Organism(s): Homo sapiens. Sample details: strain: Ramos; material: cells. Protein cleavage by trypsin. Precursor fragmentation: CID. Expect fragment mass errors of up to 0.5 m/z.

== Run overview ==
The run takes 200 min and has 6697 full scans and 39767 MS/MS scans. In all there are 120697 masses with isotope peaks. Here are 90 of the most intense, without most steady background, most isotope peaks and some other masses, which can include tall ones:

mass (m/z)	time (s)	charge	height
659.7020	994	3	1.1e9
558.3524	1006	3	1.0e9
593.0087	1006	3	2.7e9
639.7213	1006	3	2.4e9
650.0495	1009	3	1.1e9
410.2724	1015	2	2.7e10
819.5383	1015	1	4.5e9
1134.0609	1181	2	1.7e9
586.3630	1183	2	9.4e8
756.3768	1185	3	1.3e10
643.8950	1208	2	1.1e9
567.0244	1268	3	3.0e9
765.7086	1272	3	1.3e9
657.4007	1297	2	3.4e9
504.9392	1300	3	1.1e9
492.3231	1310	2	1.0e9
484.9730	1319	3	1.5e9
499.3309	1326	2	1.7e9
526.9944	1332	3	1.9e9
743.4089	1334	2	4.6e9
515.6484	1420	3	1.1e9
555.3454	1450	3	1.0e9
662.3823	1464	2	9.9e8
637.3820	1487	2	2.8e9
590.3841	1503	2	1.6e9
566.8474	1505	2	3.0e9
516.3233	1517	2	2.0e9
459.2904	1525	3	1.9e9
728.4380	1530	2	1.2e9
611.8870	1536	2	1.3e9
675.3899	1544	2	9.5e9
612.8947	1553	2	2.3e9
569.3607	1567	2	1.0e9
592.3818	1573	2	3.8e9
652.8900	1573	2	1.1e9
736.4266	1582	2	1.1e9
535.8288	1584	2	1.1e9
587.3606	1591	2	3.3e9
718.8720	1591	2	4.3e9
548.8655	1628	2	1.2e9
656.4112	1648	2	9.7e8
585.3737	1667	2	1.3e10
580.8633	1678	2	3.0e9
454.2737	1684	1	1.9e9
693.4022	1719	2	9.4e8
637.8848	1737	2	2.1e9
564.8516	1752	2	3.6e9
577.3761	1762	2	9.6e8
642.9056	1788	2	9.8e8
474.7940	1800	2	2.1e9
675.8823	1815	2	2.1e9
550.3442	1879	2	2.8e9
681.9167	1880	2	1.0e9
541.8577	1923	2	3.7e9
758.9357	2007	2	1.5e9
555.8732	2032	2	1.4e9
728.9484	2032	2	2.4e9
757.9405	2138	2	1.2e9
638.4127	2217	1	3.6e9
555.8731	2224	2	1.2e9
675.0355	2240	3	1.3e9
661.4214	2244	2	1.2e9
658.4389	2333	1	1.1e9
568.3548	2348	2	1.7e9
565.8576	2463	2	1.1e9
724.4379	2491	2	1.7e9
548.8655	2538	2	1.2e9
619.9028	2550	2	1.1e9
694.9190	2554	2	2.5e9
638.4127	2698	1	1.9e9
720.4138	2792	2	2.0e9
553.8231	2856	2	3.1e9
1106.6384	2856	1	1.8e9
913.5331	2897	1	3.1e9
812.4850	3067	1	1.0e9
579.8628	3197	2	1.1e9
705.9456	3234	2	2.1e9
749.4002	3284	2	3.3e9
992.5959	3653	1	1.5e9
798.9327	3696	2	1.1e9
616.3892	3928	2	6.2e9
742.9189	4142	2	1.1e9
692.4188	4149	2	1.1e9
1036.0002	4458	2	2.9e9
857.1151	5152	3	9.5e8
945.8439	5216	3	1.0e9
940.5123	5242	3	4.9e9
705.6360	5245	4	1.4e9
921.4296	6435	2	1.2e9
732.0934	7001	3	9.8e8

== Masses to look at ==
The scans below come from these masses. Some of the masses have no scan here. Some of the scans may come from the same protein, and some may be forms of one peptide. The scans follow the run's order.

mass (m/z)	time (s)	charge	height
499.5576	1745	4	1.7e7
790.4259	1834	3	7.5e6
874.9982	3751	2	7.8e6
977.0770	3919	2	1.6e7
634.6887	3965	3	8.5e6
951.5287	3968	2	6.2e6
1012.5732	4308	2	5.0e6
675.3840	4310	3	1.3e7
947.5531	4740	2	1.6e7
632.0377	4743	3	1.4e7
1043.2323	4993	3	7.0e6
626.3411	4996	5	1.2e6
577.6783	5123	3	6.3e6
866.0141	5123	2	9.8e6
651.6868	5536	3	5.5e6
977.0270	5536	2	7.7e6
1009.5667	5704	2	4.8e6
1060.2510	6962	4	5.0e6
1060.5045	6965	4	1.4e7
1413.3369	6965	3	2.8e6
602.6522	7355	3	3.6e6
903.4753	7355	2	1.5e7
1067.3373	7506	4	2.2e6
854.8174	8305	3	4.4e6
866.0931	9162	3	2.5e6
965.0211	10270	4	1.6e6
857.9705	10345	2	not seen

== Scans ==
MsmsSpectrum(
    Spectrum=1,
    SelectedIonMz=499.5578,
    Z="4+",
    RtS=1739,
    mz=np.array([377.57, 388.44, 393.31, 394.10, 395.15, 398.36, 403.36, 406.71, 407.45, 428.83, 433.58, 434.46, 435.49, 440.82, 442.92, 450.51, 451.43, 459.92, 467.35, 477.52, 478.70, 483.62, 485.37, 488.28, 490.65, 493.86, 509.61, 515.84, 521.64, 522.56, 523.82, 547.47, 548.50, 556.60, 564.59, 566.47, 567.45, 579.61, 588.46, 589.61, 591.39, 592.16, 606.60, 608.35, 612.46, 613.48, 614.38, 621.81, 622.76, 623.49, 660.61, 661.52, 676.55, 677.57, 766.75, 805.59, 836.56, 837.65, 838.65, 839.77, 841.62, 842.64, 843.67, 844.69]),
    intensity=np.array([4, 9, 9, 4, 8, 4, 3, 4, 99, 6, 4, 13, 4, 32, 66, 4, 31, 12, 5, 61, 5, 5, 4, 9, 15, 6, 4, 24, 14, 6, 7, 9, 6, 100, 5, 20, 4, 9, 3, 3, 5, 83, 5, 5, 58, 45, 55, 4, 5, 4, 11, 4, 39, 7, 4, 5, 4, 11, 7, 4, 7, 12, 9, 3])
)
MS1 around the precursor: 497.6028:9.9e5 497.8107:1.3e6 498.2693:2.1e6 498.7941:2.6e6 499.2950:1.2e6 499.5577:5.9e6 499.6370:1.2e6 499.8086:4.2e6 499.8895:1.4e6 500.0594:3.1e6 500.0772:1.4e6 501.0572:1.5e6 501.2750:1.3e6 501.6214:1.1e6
Fragment matches: 395.15 y5³⁺, 407.45 b4²⁺, 440.82 y6³⁺, 442.92 b5²⁺, 451.43 y1, 477.52 b7³⁺, 521.64 y8³⁺, 547.47 b2, 556.60 y4²⁺, 566.47 y2, 567.45 y2 isotope, 592.16 y5²⁺, 660.61 y6²⁺, 676.55 b3, 677.57 b3 isotope
Sequences that fit: {"(tmtpro)-EIEHALK(tmtpro)DK(tmtpro)": 0.99}

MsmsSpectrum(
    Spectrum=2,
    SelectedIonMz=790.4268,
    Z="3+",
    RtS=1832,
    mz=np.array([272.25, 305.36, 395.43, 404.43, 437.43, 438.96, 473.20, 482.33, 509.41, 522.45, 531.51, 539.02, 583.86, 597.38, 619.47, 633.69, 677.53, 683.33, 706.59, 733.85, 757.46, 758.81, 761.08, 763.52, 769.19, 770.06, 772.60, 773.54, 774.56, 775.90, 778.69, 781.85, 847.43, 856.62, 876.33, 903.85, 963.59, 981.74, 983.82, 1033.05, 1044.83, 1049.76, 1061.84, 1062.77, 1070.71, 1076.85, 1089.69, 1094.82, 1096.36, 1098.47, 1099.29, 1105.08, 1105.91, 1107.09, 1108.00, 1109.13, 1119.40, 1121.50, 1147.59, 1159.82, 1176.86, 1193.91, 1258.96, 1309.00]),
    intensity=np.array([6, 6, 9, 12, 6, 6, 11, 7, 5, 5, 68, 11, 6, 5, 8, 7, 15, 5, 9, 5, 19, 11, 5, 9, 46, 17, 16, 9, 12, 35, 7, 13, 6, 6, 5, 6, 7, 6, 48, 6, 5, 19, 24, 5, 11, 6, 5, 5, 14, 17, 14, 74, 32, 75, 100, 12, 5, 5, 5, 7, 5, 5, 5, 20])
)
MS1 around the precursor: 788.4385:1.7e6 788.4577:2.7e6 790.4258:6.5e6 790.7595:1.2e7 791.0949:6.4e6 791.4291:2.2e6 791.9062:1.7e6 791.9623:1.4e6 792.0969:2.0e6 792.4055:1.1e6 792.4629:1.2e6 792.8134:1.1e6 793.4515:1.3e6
Fragment matches: 272.25 y2, 404.43 b1, 437.43 y8²⁺, 531.51 y10²⁺, 619.47 b3, 706.59 b4, 757.46 y7-NH3, 774.56 y7, 781.85 y15²⁺, 856.62 y8-NH3, 876.33 y17²⁺, 963.59 b7-H2O, 981.74 b7, 983.82 y19²⁺, 1049.76 b18²⁺, 1061.84 y10, 1062.77 y10 isotope, 1076.85 b8-H2O, 1094.82 b8, 1098.47 b19²⁺, 1193.91 b9, 1309.00 b10
Sequences that fit: {"(tmtpro)-VSQSTSSLVDTSVSATSRPR": 0.99}

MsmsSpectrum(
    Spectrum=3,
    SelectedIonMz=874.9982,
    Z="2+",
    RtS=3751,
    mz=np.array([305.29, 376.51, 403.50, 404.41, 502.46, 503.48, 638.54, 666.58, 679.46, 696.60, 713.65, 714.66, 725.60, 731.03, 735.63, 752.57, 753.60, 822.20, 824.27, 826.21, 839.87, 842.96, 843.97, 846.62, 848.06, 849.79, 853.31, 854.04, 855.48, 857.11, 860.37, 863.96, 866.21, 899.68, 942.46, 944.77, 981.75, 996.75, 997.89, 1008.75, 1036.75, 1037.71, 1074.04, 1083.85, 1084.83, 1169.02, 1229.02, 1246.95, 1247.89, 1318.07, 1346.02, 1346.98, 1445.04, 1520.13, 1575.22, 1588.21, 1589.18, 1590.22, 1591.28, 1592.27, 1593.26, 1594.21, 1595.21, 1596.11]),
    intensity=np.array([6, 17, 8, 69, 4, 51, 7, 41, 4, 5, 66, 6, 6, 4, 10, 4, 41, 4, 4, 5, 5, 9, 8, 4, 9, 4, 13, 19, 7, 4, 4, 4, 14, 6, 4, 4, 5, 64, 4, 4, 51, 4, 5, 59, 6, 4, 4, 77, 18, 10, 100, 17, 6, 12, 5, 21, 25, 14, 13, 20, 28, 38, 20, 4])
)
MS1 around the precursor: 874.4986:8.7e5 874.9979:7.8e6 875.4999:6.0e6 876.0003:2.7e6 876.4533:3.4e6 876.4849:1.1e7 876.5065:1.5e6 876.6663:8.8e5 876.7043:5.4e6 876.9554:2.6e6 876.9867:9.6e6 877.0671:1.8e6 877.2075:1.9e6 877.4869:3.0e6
Fragment matches: 376.51 a1, 404.41 b1, 503.48 y5, 638.54 a3, 666.58 b3, 696.60 y7-NH3, 713.65 y7, 714.66 y7 isotope, 725.60 a4, 735.63 b4-H2O, 753.60 b4, 866.21 p-H2O²⁺, 899.68 y9, 996.75 y10, 997.89 y10 isotope, 1008.75 a7, 1036.75 b7, 1037.71 b7 isotope, 1083.85 y11, 1084.83 y11 isotope, 1229.02 b9-H2O, 1246.95 y12 or b9, 1318.07 b10, 1346.02 y13, 1346.98 y13 isotope
Sequences that fit: {"(tmtpro)-VVYSPGEPLAGTVR": 0.99}

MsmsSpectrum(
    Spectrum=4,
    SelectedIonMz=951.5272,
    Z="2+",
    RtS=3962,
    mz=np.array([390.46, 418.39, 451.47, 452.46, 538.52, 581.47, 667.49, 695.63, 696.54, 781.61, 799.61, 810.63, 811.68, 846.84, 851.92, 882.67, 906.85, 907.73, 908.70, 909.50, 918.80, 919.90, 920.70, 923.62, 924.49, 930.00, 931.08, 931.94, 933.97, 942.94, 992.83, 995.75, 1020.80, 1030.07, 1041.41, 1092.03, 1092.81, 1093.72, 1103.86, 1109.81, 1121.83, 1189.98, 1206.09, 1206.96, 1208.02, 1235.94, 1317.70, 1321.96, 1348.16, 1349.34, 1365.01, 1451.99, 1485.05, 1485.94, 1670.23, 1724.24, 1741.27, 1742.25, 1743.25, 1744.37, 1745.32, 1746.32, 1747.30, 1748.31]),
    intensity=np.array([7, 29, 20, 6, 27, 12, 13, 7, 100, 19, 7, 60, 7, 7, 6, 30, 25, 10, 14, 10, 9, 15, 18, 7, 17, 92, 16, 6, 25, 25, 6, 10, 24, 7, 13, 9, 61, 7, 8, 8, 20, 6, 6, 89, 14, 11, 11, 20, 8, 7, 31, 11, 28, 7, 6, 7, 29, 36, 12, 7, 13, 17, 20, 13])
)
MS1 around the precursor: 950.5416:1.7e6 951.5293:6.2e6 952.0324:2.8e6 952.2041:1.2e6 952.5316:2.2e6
Fragment matches: 390.46 a1, 418.39 b1, 451.47 y1, 452.46 y1 isotope, 538.52 y2, 581.47 b2, 667.49 y3, 696.54 b3, 781.61 y4, 810.63 b4, 811.68 b4 isotope, 882.67 y5, 942.94 p-H2O²⁺, 992.83 a6, 995.75 y6, 1020.80 b6, 1092.81 y7, 1093.72 y7 isotope, 1103.86 b7-H2O, 1121.83 b7, 1206.96 y8, 1208.02 y8 isotope, 1235.94 b8, 1321.96 y9, 1365.01 b9, 1451.99 b10, 1485.05 y10, 1485.94 y10 isotope
Sequences that fit: {"(tmtpro)-LYDNPLTNESK(tmtpro)": 0.99}

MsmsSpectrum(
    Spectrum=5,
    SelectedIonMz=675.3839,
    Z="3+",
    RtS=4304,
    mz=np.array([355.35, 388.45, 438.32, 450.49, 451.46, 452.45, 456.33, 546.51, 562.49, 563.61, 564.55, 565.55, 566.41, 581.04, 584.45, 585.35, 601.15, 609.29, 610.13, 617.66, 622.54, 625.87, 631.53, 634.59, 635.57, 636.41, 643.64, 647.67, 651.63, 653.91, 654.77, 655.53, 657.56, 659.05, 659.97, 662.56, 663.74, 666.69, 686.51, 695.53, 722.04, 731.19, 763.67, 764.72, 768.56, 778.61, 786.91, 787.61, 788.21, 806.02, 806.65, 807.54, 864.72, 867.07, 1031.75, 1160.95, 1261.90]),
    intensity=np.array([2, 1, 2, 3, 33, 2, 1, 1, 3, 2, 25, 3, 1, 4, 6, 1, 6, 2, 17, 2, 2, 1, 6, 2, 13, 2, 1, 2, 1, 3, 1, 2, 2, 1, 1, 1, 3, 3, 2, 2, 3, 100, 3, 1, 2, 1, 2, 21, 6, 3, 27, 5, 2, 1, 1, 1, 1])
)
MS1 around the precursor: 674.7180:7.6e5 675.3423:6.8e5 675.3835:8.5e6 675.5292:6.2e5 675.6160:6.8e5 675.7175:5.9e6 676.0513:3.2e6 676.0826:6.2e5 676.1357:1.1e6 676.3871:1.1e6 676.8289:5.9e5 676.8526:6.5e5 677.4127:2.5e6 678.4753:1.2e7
Fragment matches: 451.46 y1, 562.49 b3, 564.55 y2, 565.55 y2 isotope, 581.04 b8²⁺, 601.15 y8-H2O²⁺, 610.13 y8²⁺, 631.53 b9²⁺, 635.57 y3, 636.41 y3 isotope, 657.56 b4-H2O, 666.69 y9-H2O²⁺, 722.04 b11-H2O²⁺, 731.19 b11²⁺, 763.67 y4, 764.72 y4 isotope, 787.61 b12²⁺, 806.65 b5, 807.54 b5 isotope
Sequences that fit: {"(tmtpro)-ADALMPQETQALK(tmtpro)": 0.99}

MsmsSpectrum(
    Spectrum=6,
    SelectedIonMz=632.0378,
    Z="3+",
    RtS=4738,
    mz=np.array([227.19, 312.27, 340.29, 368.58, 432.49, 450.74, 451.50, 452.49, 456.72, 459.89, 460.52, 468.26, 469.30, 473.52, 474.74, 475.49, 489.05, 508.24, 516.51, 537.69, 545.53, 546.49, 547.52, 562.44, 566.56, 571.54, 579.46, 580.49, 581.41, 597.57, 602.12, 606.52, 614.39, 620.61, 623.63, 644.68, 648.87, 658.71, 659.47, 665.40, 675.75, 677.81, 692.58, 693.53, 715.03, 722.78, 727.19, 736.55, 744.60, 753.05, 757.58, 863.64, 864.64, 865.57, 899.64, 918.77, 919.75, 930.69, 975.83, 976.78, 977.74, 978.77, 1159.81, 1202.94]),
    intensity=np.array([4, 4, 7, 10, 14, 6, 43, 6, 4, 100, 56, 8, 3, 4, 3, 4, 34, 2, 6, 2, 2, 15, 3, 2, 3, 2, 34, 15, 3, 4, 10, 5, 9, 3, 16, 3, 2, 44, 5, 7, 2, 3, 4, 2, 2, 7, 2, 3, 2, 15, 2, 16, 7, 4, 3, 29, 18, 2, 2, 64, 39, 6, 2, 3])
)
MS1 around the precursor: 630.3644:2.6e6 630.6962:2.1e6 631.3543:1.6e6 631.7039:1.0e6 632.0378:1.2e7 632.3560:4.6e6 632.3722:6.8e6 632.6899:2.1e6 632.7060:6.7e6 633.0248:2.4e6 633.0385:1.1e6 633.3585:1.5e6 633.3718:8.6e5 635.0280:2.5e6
Fragment matches: 368.58 b4²⁺, 432.49 b5²⁺, 451.50 y1, 452.49 y1 isotope, 459.89 y5²⁺, 475.49 b2, 489.05 b6²⁺, 516.51 y6²⁺, 537.69 b7²⁺, 579.46 y2, 602.12 b8²⁺, 606.52 b3, 658.71 b9²⁺, 692.58 y3, 693.53 y3 isotope, 722.78 b10²⁺, 863.64 b5, 864.64 b5 isotope, 918.77 y5, 919.75 y5 isotope, 976.78 b6, 977.74 b6 isotope, 1159.81 y7, 1202.94 b8
Sequences that fit: {"(tmtpro)-AVMEQIPEIQK(tmtpro)": 0.99}

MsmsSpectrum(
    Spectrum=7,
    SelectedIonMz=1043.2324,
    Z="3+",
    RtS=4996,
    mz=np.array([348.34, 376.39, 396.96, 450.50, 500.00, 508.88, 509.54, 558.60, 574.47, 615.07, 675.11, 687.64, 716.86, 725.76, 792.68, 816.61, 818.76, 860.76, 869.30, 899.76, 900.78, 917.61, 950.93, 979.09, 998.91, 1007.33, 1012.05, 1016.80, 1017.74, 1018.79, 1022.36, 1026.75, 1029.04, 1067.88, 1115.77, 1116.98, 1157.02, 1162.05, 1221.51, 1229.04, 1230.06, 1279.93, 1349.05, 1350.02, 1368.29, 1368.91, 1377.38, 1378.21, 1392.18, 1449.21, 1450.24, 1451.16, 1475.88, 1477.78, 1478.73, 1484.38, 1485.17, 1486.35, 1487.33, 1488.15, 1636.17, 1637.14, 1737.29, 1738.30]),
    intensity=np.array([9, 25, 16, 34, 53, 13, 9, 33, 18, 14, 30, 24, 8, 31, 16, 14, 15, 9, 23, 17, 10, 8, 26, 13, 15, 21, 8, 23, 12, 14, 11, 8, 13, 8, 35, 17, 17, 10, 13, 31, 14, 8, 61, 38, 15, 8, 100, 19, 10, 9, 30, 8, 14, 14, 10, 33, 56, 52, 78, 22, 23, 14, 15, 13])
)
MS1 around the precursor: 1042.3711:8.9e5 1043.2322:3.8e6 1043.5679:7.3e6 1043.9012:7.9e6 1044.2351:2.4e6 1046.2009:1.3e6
Fragment matches: 348.34 a1, 376.39 b1, 396.96 y4²⁺, 558.60 b8²⁺, 574.47 b3, 675.11 y9²⁺, 687.64 b4, 725.76 y10²⁺, 792.68 y4, 816.61 b5, 818.76 y12²⁺, 869.30 y13²⁺, 899.76 b6-H2O, 900.78 b6-H2O isotope, 917.61 b6, 950.93 y14²⁺, 1007.33 y15²⁺, 1016.80 b7, 1017.74 b7 isotope, 1018.79 y6-NH3, 1115.77 b8, 1157.02 y18²⁺, 1221.51 y19²⁺, 1229.04 b9, 1230.06 b9 isotope, 1349.05 y9, 1350.02 y9 isotope, 1392.18 b10, 1450.24 y10, 1451.16 y10 isotope, 1477.78 b22²⁺, 1636.17 y12, 1637.14 y12 isotope, 1737.29 y13, 1738.30 y13 isotope
Sequences that fit: {"(tmtpro)-APTIETVVLYTGETPSEQDQGK(tmtpro)R": 0.99}

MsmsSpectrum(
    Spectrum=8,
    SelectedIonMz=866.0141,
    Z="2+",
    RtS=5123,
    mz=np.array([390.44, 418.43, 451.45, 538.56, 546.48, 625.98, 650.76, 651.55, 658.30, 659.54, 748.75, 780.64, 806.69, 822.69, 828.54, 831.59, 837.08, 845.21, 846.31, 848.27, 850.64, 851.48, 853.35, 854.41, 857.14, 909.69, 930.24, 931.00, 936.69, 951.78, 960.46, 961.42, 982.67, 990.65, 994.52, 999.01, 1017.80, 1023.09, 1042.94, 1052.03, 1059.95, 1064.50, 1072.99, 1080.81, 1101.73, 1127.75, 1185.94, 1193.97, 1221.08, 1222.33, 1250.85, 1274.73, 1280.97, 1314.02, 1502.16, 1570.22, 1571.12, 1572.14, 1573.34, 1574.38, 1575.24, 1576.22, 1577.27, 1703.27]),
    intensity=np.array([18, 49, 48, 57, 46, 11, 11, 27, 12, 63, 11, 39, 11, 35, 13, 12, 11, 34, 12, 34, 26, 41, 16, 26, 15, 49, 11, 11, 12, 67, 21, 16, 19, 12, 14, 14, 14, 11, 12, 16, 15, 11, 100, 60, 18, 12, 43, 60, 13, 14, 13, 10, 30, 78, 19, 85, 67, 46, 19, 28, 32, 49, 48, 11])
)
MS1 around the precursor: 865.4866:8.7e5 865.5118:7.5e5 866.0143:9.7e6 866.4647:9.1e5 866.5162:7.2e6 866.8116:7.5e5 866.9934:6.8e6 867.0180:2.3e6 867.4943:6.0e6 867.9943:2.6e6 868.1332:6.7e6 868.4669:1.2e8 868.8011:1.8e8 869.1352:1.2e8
Fragment matches: 390.44 a1, 418.43 b1, 451.45 y1, 538.56 y2, 546.48 b2, 651.55 y3, 659.54 b3, 780.64 y4, 822.69 b4, 857.14 p-H2O²⁺, 909.69 y5, 951.78 b5, 1072.99 y6, 1080.81 b6, 1185.94 y7, 1193.97 b7, 1280.97 b8, 1314.02 y8
Sequences that fit: {"(tmtpro)-LQIYEEISK(tmtpro)": 0.99}

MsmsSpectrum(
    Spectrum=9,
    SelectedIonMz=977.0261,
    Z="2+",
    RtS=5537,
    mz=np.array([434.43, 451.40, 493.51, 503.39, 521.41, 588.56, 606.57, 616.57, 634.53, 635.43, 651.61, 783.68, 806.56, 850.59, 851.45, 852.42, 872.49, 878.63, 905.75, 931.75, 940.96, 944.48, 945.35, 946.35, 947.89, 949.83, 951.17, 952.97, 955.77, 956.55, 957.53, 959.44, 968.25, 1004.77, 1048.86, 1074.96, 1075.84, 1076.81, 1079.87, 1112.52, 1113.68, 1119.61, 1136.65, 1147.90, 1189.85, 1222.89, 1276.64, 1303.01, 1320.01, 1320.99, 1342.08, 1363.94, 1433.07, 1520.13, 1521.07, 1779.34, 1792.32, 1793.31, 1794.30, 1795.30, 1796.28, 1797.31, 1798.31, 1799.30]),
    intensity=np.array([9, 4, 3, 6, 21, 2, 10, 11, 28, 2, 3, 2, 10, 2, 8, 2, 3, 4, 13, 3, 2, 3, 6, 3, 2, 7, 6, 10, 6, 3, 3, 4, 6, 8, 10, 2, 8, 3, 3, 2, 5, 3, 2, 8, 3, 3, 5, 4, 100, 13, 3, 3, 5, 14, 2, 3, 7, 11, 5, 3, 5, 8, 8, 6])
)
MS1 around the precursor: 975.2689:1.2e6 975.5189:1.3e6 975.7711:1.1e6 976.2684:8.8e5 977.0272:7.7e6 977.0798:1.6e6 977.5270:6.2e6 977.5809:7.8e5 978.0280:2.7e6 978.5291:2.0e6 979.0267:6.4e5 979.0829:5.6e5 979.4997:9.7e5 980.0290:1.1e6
Fragment matches: 434.43 b1, 493.51 a2, 521.41 b2, 606.57 a3, 616.57 b3-H2O, 634.53 b3, 635.43 b3 isotope, 806.56 y7, 850.59 a5, 878.63 b5, 905.75 y8, 931.75 b6-H2O, 949.83 b6, 968.25 p-H2O²⁺, 1004.77 y9, 1048.86 b7, 1075.84 y10, 1076.81 y10 isotope, 1147.90 b8, 1222.89 y11, 1303.01 y12-NH3, 1320.01 y12, 1320.99 y12 isotope, 1433.07 y13, 1520.13 y14, 1521.07 y14 isotope, 1779.34 b14
Sequences that fit: {"(tmtpro)-ESIPFAVVGSC(cam)EVVR": 0.99}

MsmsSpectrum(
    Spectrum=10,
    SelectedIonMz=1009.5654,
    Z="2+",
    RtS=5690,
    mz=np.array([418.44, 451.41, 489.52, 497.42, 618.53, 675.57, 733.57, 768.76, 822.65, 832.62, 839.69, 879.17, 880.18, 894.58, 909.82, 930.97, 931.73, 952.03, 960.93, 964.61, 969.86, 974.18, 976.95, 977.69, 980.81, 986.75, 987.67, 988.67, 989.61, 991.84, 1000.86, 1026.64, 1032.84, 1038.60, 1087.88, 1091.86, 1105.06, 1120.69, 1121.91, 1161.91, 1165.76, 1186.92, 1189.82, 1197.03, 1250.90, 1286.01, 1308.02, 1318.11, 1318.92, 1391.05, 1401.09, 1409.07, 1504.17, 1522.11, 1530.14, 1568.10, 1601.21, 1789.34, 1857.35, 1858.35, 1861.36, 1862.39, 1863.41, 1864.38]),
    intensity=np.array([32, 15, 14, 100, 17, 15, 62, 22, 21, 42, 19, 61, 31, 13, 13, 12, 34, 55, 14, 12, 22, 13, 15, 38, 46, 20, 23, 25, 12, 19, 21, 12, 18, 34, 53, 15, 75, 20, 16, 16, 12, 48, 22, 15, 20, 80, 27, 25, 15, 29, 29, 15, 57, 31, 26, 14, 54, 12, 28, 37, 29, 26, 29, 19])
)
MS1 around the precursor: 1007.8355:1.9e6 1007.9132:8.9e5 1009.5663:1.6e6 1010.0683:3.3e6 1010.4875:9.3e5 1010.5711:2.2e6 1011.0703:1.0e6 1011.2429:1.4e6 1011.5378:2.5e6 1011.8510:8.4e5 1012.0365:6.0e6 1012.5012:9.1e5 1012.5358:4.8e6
Fragment matches: 418.44 b1, 489.52 b2, 497.42 y4, 618.53 b3, 733.57 b4, 822.65 y7-NH3, 832.62 b5, 839.69 y7, 931.73 b6, 986.75 y8, 1000.86 p-H2O²⁺, 1032.84 b7, 1087.88 y9, 1161.91 b8-H2O, 1186.92 y10, 1286.01 y11, 1308.02 b9, 1391.05 b10-H2O, 1401.09 y12, 1409.07 b10, 1504.17 b11-H2O, 1522.11 b11, 1530.14 y13, 1601.21 y14
Sequences that fit: {"(tmtpro)-LAEDVVTFQTLPPQR": 0.99}

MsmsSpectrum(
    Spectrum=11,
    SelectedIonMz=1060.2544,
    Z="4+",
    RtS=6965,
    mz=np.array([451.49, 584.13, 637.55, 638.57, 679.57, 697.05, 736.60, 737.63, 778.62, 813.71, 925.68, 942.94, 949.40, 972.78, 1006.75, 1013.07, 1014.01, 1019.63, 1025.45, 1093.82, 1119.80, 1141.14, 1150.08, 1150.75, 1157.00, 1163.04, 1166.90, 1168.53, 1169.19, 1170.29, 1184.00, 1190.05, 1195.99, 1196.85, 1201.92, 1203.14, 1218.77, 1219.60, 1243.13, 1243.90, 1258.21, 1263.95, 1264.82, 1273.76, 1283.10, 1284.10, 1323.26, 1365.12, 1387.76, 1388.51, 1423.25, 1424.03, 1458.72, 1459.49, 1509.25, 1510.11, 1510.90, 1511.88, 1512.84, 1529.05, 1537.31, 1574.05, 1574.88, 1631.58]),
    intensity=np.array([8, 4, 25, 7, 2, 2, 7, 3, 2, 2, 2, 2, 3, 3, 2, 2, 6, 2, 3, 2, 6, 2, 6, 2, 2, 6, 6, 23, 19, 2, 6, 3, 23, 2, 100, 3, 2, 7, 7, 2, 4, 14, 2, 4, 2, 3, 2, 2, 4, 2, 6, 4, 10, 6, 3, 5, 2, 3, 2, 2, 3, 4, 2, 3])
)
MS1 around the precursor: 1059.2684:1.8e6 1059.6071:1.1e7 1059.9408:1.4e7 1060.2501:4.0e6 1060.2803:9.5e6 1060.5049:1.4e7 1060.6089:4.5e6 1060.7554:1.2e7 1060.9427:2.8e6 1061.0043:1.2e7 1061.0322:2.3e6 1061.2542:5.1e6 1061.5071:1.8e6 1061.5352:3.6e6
Fragment matches: 451.49 y1, 637.55 y2, 638.57 y2 isotope, 736.60 y3, 737.63 y3 isotope, 778.62 b5, 925.68 b6, 1093.82 y6, 1166.90 b8, 1168.53 y17²⁺, 1263.95 b9, 1264.82 b9 isotope
Sequences that fit: {"(tmtpro)-GLSSEFQIPTASEDHSGSYWC(cam)EAATEDNQVWK(tmtpro)": 0.90}

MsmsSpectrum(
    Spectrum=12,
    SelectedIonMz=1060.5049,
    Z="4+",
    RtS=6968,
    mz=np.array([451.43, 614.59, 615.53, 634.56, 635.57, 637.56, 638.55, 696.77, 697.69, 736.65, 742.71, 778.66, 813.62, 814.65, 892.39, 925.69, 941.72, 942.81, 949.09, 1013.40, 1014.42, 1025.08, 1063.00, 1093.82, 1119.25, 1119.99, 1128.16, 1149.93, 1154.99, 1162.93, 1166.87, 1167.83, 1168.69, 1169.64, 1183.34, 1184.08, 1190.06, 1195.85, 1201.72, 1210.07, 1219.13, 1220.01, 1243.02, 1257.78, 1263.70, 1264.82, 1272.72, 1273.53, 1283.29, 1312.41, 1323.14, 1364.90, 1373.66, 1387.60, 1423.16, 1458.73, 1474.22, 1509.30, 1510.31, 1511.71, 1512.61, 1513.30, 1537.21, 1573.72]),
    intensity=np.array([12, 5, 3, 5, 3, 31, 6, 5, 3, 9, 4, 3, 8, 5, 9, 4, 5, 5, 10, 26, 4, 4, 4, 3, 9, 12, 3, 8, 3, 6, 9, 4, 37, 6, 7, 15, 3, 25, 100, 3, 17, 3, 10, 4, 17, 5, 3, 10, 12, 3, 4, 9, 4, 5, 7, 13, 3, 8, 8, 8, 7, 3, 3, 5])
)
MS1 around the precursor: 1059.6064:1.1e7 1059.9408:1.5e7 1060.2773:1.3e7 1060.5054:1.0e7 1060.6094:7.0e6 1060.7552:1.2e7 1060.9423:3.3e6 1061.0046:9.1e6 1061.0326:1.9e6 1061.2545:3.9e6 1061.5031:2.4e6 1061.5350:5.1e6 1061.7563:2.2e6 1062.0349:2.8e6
Fragment matches: 451.43 y1, 637.56 y2, 638.55 y2 isotope, 736.65 y3, 778.66 b5, 925.69 b6, 1093.82 y6, 1243.02 b20²⁺, 1323.14 b21²⁺, 1423.16 b23²⁺, 1458.73 b24²⁺, 1509.30 b25²⁺, 1573.72 b26²⁺
Sequences that fit: {"(tmtpro)-GLSSEFQ(deam)IPTASEDHSGSYWC(cam)EAATEDNQVWK(tmtpro)": 0.30}

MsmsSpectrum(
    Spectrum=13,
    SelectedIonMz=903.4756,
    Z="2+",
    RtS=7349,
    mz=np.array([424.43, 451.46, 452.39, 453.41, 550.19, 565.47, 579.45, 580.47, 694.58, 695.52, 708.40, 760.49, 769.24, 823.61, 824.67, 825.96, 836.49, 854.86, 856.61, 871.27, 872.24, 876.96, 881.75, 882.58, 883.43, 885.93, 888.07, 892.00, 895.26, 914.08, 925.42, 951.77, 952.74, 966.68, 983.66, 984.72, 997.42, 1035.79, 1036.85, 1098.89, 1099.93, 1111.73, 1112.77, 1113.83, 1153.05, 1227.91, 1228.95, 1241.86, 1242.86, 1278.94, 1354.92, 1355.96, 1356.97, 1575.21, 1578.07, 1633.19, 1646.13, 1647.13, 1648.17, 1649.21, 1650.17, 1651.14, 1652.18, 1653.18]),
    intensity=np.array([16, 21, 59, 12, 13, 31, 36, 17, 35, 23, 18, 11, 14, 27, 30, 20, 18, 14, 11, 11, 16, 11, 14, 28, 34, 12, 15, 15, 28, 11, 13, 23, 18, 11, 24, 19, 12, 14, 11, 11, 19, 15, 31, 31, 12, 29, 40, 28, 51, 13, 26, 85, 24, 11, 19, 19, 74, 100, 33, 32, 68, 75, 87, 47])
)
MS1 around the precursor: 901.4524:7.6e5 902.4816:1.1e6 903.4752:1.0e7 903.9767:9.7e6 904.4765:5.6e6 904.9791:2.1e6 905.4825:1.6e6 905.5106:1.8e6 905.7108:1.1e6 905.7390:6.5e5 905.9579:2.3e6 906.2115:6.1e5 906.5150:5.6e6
Fragment matches: 424.43 a1, 451.46 y3, 452.39 b1, 453.41 b1 isotope, 565.47 b2, 579.45 y4, 580.47 y4 isotope, 694.58 b3, 708.40 y5, 823.61 b4, 951.77 b5, 966.68 y7-NH3, 983.66 y7, 1098.89 b6, 1112.77 y8, 1227.91 b7, 1241.86 y9, 1354.92 y10, 1355.96 b8, 1356.97 b8 isotope
Sequences that fit: {"(tmtpro)-FIEEQFEQYLR": 0.99}

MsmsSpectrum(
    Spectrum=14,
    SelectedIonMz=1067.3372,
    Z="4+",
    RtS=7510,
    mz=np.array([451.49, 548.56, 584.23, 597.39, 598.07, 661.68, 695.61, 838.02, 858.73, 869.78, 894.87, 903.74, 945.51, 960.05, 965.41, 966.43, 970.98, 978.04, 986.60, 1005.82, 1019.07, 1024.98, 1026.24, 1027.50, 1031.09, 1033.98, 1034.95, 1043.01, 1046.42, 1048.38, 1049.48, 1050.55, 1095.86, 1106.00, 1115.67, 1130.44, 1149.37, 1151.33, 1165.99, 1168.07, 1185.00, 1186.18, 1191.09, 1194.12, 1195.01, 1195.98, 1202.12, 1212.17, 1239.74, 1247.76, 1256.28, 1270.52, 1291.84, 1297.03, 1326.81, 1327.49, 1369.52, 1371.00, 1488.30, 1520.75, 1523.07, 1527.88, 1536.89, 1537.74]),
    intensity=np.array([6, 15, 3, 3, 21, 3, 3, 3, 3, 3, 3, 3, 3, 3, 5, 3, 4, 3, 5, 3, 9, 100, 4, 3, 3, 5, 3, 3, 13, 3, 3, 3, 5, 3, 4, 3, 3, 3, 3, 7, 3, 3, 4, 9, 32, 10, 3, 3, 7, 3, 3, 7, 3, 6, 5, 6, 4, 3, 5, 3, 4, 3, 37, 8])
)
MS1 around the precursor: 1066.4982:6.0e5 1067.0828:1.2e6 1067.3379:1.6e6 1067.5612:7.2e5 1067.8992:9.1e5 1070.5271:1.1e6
Fragment matches: 548.56 b5²⁺, 598.07 b6²⁺, 1019.07 y24-H2O³⁺, 1024.98 b4, 1095.86 b5, 1195.01 b6, 1195.98 b6 isotope, 1297.03 b18²⁺, 1371.00 b8-H2O, 1536.89 y24²⁺
Sequences that fit: {"(tmtpro)-K(tmtpro)SEAAVPPWVDTN(deam)DEETIQQQILALSADK(tmtpro)R": 0.15, "(tmtpro)-K(tmtpro)SEAAVPPWVDTNDEETIQQQ(deam)ILALSADK(tmtpro)R": 0.10, "(tmtpro)-K(tmtpro)SEAAVPPWVDTNDEETIQQ(deam)QILALSADK(tmtpro)R": 0.10, "(tmtpro)-K(tmtpro)SEAAVPPWVDTNDEETIQ(deam)QQILALSADK(tmtpro)R": 0.10}
The fragments leave the site open.

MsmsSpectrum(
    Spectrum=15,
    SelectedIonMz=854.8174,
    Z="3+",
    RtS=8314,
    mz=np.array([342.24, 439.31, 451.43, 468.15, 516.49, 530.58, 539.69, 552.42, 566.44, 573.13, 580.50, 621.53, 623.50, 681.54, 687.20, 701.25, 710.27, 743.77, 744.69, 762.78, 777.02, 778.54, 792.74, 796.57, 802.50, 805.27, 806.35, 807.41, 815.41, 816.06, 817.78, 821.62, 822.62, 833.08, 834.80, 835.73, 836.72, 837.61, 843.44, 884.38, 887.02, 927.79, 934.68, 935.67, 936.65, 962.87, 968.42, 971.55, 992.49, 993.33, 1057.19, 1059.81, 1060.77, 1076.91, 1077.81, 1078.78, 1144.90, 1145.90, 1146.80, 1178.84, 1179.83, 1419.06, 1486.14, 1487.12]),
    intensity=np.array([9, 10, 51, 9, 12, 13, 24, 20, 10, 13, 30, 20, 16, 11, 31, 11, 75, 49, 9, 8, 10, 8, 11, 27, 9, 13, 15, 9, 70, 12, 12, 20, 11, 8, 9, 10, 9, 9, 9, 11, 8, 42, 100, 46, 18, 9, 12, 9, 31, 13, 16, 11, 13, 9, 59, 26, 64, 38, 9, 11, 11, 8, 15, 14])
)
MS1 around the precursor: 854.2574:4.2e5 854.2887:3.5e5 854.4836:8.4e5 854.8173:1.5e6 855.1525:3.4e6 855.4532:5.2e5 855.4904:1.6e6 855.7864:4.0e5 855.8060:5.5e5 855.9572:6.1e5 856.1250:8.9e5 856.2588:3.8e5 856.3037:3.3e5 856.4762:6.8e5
Fragment matches: 451.43 y1, 539.69 y7²⁺, 580.50 y2, 621.53 b9²⁺, 681.54 y3, 687.20 b10²⁺, 701.25 y10-H2O²⁺, 710.27 y10²⁺, 743.77 b11²⁺, 778.54 y4-H2O, 796.57 y4, 815.41 y12²⁺, 821.62 b5, 822.62 b5 isotope, 884.38 b14²⁺, 934.68 b6, 935.67 b6 isotope, 992.49 b16²⁺, 1060.77 y7-NH3, 1077.81 y7, 1078.78 y7 isotope, 1144.90 b8, 1145.90 b8 isotope, 1419.06 y10
Sequences that fit: {"(tmtpro)-QSATEIPLPMLPLADTEK(tmtpro)": 0.99}

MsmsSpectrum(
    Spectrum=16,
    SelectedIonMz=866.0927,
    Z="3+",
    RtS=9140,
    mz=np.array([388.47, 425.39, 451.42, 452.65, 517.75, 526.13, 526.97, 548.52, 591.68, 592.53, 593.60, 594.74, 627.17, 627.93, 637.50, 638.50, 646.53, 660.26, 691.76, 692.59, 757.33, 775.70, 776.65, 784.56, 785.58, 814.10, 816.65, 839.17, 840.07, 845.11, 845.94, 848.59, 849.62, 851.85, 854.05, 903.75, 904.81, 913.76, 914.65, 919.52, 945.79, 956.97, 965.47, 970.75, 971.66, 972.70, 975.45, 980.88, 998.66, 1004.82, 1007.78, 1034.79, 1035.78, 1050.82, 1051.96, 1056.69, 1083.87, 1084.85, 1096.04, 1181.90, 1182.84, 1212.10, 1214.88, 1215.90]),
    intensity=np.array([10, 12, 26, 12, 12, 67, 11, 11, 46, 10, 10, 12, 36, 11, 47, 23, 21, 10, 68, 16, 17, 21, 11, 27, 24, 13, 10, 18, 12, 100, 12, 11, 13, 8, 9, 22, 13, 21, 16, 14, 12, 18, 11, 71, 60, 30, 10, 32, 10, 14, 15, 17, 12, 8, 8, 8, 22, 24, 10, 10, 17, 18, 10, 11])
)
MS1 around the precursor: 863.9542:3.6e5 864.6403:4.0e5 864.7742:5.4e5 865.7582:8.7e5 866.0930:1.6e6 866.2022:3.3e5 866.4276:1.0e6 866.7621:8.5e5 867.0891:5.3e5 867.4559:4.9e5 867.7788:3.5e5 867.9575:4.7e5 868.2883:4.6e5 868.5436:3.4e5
Fragment matches: nothing assigned
Sequences that fit: unidentified

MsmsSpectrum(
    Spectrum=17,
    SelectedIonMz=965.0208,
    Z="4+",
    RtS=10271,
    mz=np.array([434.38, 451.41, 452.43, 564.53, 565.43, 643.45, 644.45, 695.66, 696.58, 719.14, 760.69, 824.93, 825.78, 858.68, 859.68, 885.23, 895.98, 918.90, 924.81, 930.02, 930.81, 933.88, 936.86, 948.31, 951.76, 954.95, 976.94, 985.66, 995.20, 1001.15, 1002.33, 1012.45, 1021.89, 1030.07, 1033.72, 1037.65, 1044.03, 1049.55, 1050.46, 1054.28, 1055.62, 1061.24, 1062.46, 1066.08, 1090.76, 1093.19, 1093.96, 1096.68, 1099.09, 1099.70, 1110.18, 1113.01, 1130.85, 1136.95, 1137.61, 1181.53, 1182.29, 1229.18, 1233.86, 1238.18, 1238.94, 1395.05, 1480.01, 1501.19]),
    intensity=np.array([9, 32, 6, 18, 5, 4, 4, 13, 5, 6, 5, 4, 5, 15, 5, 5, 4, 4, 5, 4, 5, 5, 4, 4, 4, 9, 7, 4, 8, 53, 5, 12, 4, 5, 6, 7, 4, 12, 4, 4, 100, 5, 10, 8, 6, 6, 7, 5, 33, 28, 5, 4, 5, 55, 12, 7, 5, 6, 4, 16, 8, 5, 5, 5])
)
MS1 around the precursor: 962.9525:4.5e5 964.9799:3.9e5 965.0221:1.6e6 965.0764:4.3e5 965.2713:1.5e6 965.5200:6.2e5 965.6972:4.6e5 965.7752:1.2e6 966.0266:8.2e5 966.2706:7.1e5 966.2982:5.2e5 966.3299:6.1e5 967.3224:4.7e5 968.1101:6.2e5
Fragment matches: 434.38 b1, 451.41 y1, 452.43 y1 isotope, 564.53 y2, 565.43 y2 isotope, 695.66 y3, 696.58 y3 isotope, 858.68 y4, 859.68 y4 isotope, 1001.15 y15-H2O²⁺, 1012.45 b17²⁺, 1137.61 b8, 1480.01 y10-NH3
Sequences that fit: {"(tmtpro)-EPPPAVLEADLTEGDLANSHLPSEVLYMLK(tmtpro)": 0.90}

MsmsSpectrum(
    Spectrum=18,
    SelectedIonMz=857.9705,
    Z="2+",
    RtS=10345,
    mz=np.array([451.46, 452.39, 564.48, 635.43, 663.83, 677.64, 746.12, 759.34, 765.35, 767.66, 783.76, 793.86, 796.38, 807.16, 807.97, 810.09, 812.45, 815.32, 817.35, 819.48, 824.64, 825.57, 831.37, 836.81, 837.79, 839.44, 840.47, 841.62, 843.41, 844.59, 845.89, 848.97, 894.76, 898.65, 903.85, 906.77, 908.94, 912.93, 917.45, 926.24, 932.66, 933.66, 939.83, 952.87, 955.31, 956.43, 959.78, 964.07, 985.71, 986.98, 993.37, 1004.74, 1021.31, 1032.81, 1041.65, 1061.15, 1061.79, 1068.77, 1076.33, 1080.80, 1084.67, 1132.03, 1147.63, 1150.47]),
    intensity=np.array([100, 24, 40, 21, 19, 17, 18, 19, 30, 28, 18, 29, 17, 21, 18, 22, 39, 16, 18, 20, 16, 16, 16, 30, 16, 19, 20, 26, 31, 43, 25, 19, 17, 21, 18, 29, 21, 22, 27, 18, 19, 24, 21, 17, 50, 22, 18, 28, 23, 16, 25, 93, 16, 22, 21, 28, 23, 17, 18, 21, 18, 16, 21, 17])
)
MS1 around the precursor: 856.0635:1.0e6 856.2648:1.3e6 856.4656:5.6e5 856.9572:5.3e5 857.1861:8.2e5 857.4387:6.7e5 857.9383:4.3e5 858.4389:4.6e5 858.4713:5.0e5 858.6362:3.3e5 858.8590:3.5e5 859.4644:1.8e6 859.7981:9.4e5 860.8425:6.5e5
Fragment matches: nothing assigned
Sequences that fit: none found

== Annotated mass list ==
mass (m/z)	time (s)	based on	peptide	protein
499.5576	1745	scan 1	(tmtpro)-EIEHALK(tmtpro)DK(tmtpro)	CDC6
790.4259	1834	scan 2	(tmtpro)-VSQSTSSLVDTSVSATSRPR	PNPLA6
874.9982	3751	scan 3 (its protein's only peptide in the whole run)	(tmtpro)-VVYSPGEPLAGTVR	ARRDC1 (rests on one peptide)
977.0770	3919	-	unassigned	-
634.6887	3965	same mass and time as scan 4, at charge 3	(tmtpro)-LYDNPLTNESK(tmtpro)	NAA16
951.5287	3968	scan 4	(tmtpro)-LYDNPLTNESK(tmtpro)	NAA16
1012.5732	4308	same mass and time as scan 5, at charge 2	(tmtpro)-ADALMPQETQALK(tmtpro)	SEPTIN1
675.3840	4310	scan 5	(tmtpro)-ADALMPQETQALK(tmtpro)	SEPTIN1
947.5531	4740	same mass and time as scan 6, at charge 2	(tmtpro)-AVMEQIPEIQK(tmtpro)	XPO5
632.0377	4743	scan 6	(tmtpro)-AVMEQIPEIQK(tmtpro)	XPO5
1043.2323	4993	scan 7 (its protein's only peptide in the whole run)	(tmtpro)-APTIETVVLYTGETPSEQDQGK(tmtpro)R	MRPL32 (rests on one peptide)
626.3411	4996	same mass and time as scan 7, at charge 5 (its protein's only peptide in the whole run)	(tmtpro)-APTIETVVLYTGETPSEQDQGK(tmtpro)R	MRPL32 (rests on one peptide)
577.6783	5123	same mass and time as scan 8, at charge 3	(tmtpro)-LQIYEEISK(tmtpro)	NAA16
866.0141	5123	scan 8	(tmtpro)-LQIYEEISK(tmtpro)	NAA16
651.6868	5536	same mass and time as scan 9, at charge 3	(tmtpro)-ESIPFAVVGSC(cam)EVVR	SEPTIN1
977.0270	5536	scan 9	(tmtpro)-ESIPFAVVGSC(cam)EVVR	SEPTIN1
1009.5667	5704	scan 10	(tmtpro)-LAEDVVTFQTLPPQR	XPO5
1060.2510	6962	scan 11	(tmtpro)-GLSSEFQIPTASEDHSGSYWC(cam)EAATEDNQVWK(tmtpro)	FCRLA
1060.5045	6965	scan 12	(tmtpro)-GLSSEFQ(deam)IPTASEDHSGSYWC(cam)EAATEDNQVWK(tmtpro) (only a guess)	FCRLA, if the peptide is right
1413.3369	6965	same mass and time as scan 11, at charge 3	(tmtpro)-GLSSEFQIPTASEDHSGSYWC(cam)EAATEDNQVWK(tmtpro)	FCRLA
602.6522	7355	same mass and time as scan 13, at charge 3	(tmtpro)-FIEEQFEQYLR	SEPTIN1
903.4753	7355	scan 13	(tmtpro)-FIEEQFEQYLR	SEPTIN1
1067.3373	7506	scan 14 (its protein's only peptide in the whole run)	(tmtpro)-K(tmtpro)SEAAVPPWVDTN(deam)DEETIQQQILALSADK(tmtpro)R (only a guess)	SYAP1, if the peptide is right (rests on one peptide)
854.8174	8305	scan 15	(tmtpro)-QSATEIPLPMLPLADTEK(tmtpro)	SEPTIN1
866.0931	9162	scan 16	unassigned	-
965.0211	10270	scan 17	(tmtpro)-EPPPAVLEADLTEGDLANSHLPSEVLYMLK(tmtpro)	PNPLA6
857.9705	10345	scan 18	unassigned	-

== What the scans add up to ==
- Scans 2 and 17: 2 peptides of Patatin-like phospholipase domain-containing protein 6 (PNPLA6, Q8IY17). These scans cover residues 115-134 and 162-191 of its 1375 residues.
- Scans 4 and 8: 2 peptides of N-alpha-acetyltransferase 16, NatA auxiliary subunit (NAA16, Q6N069). These scans cover residues 277-285 and 568-578 of its 864 residues.
- Scans 5, 9, 13 and 15: 4 peptides of Septin-1 (SEPTIN1, Q8WYJ6). These scans cover residues 114-124, 177-189, 226-240 and 319-336 of its 372 residues.
- Scans 6 and 10: 2 peptides of Exportin-5 (XPO5, Q9HAV4). These scans cover residues 160-174 and 1113-1123 of its 1204 residues.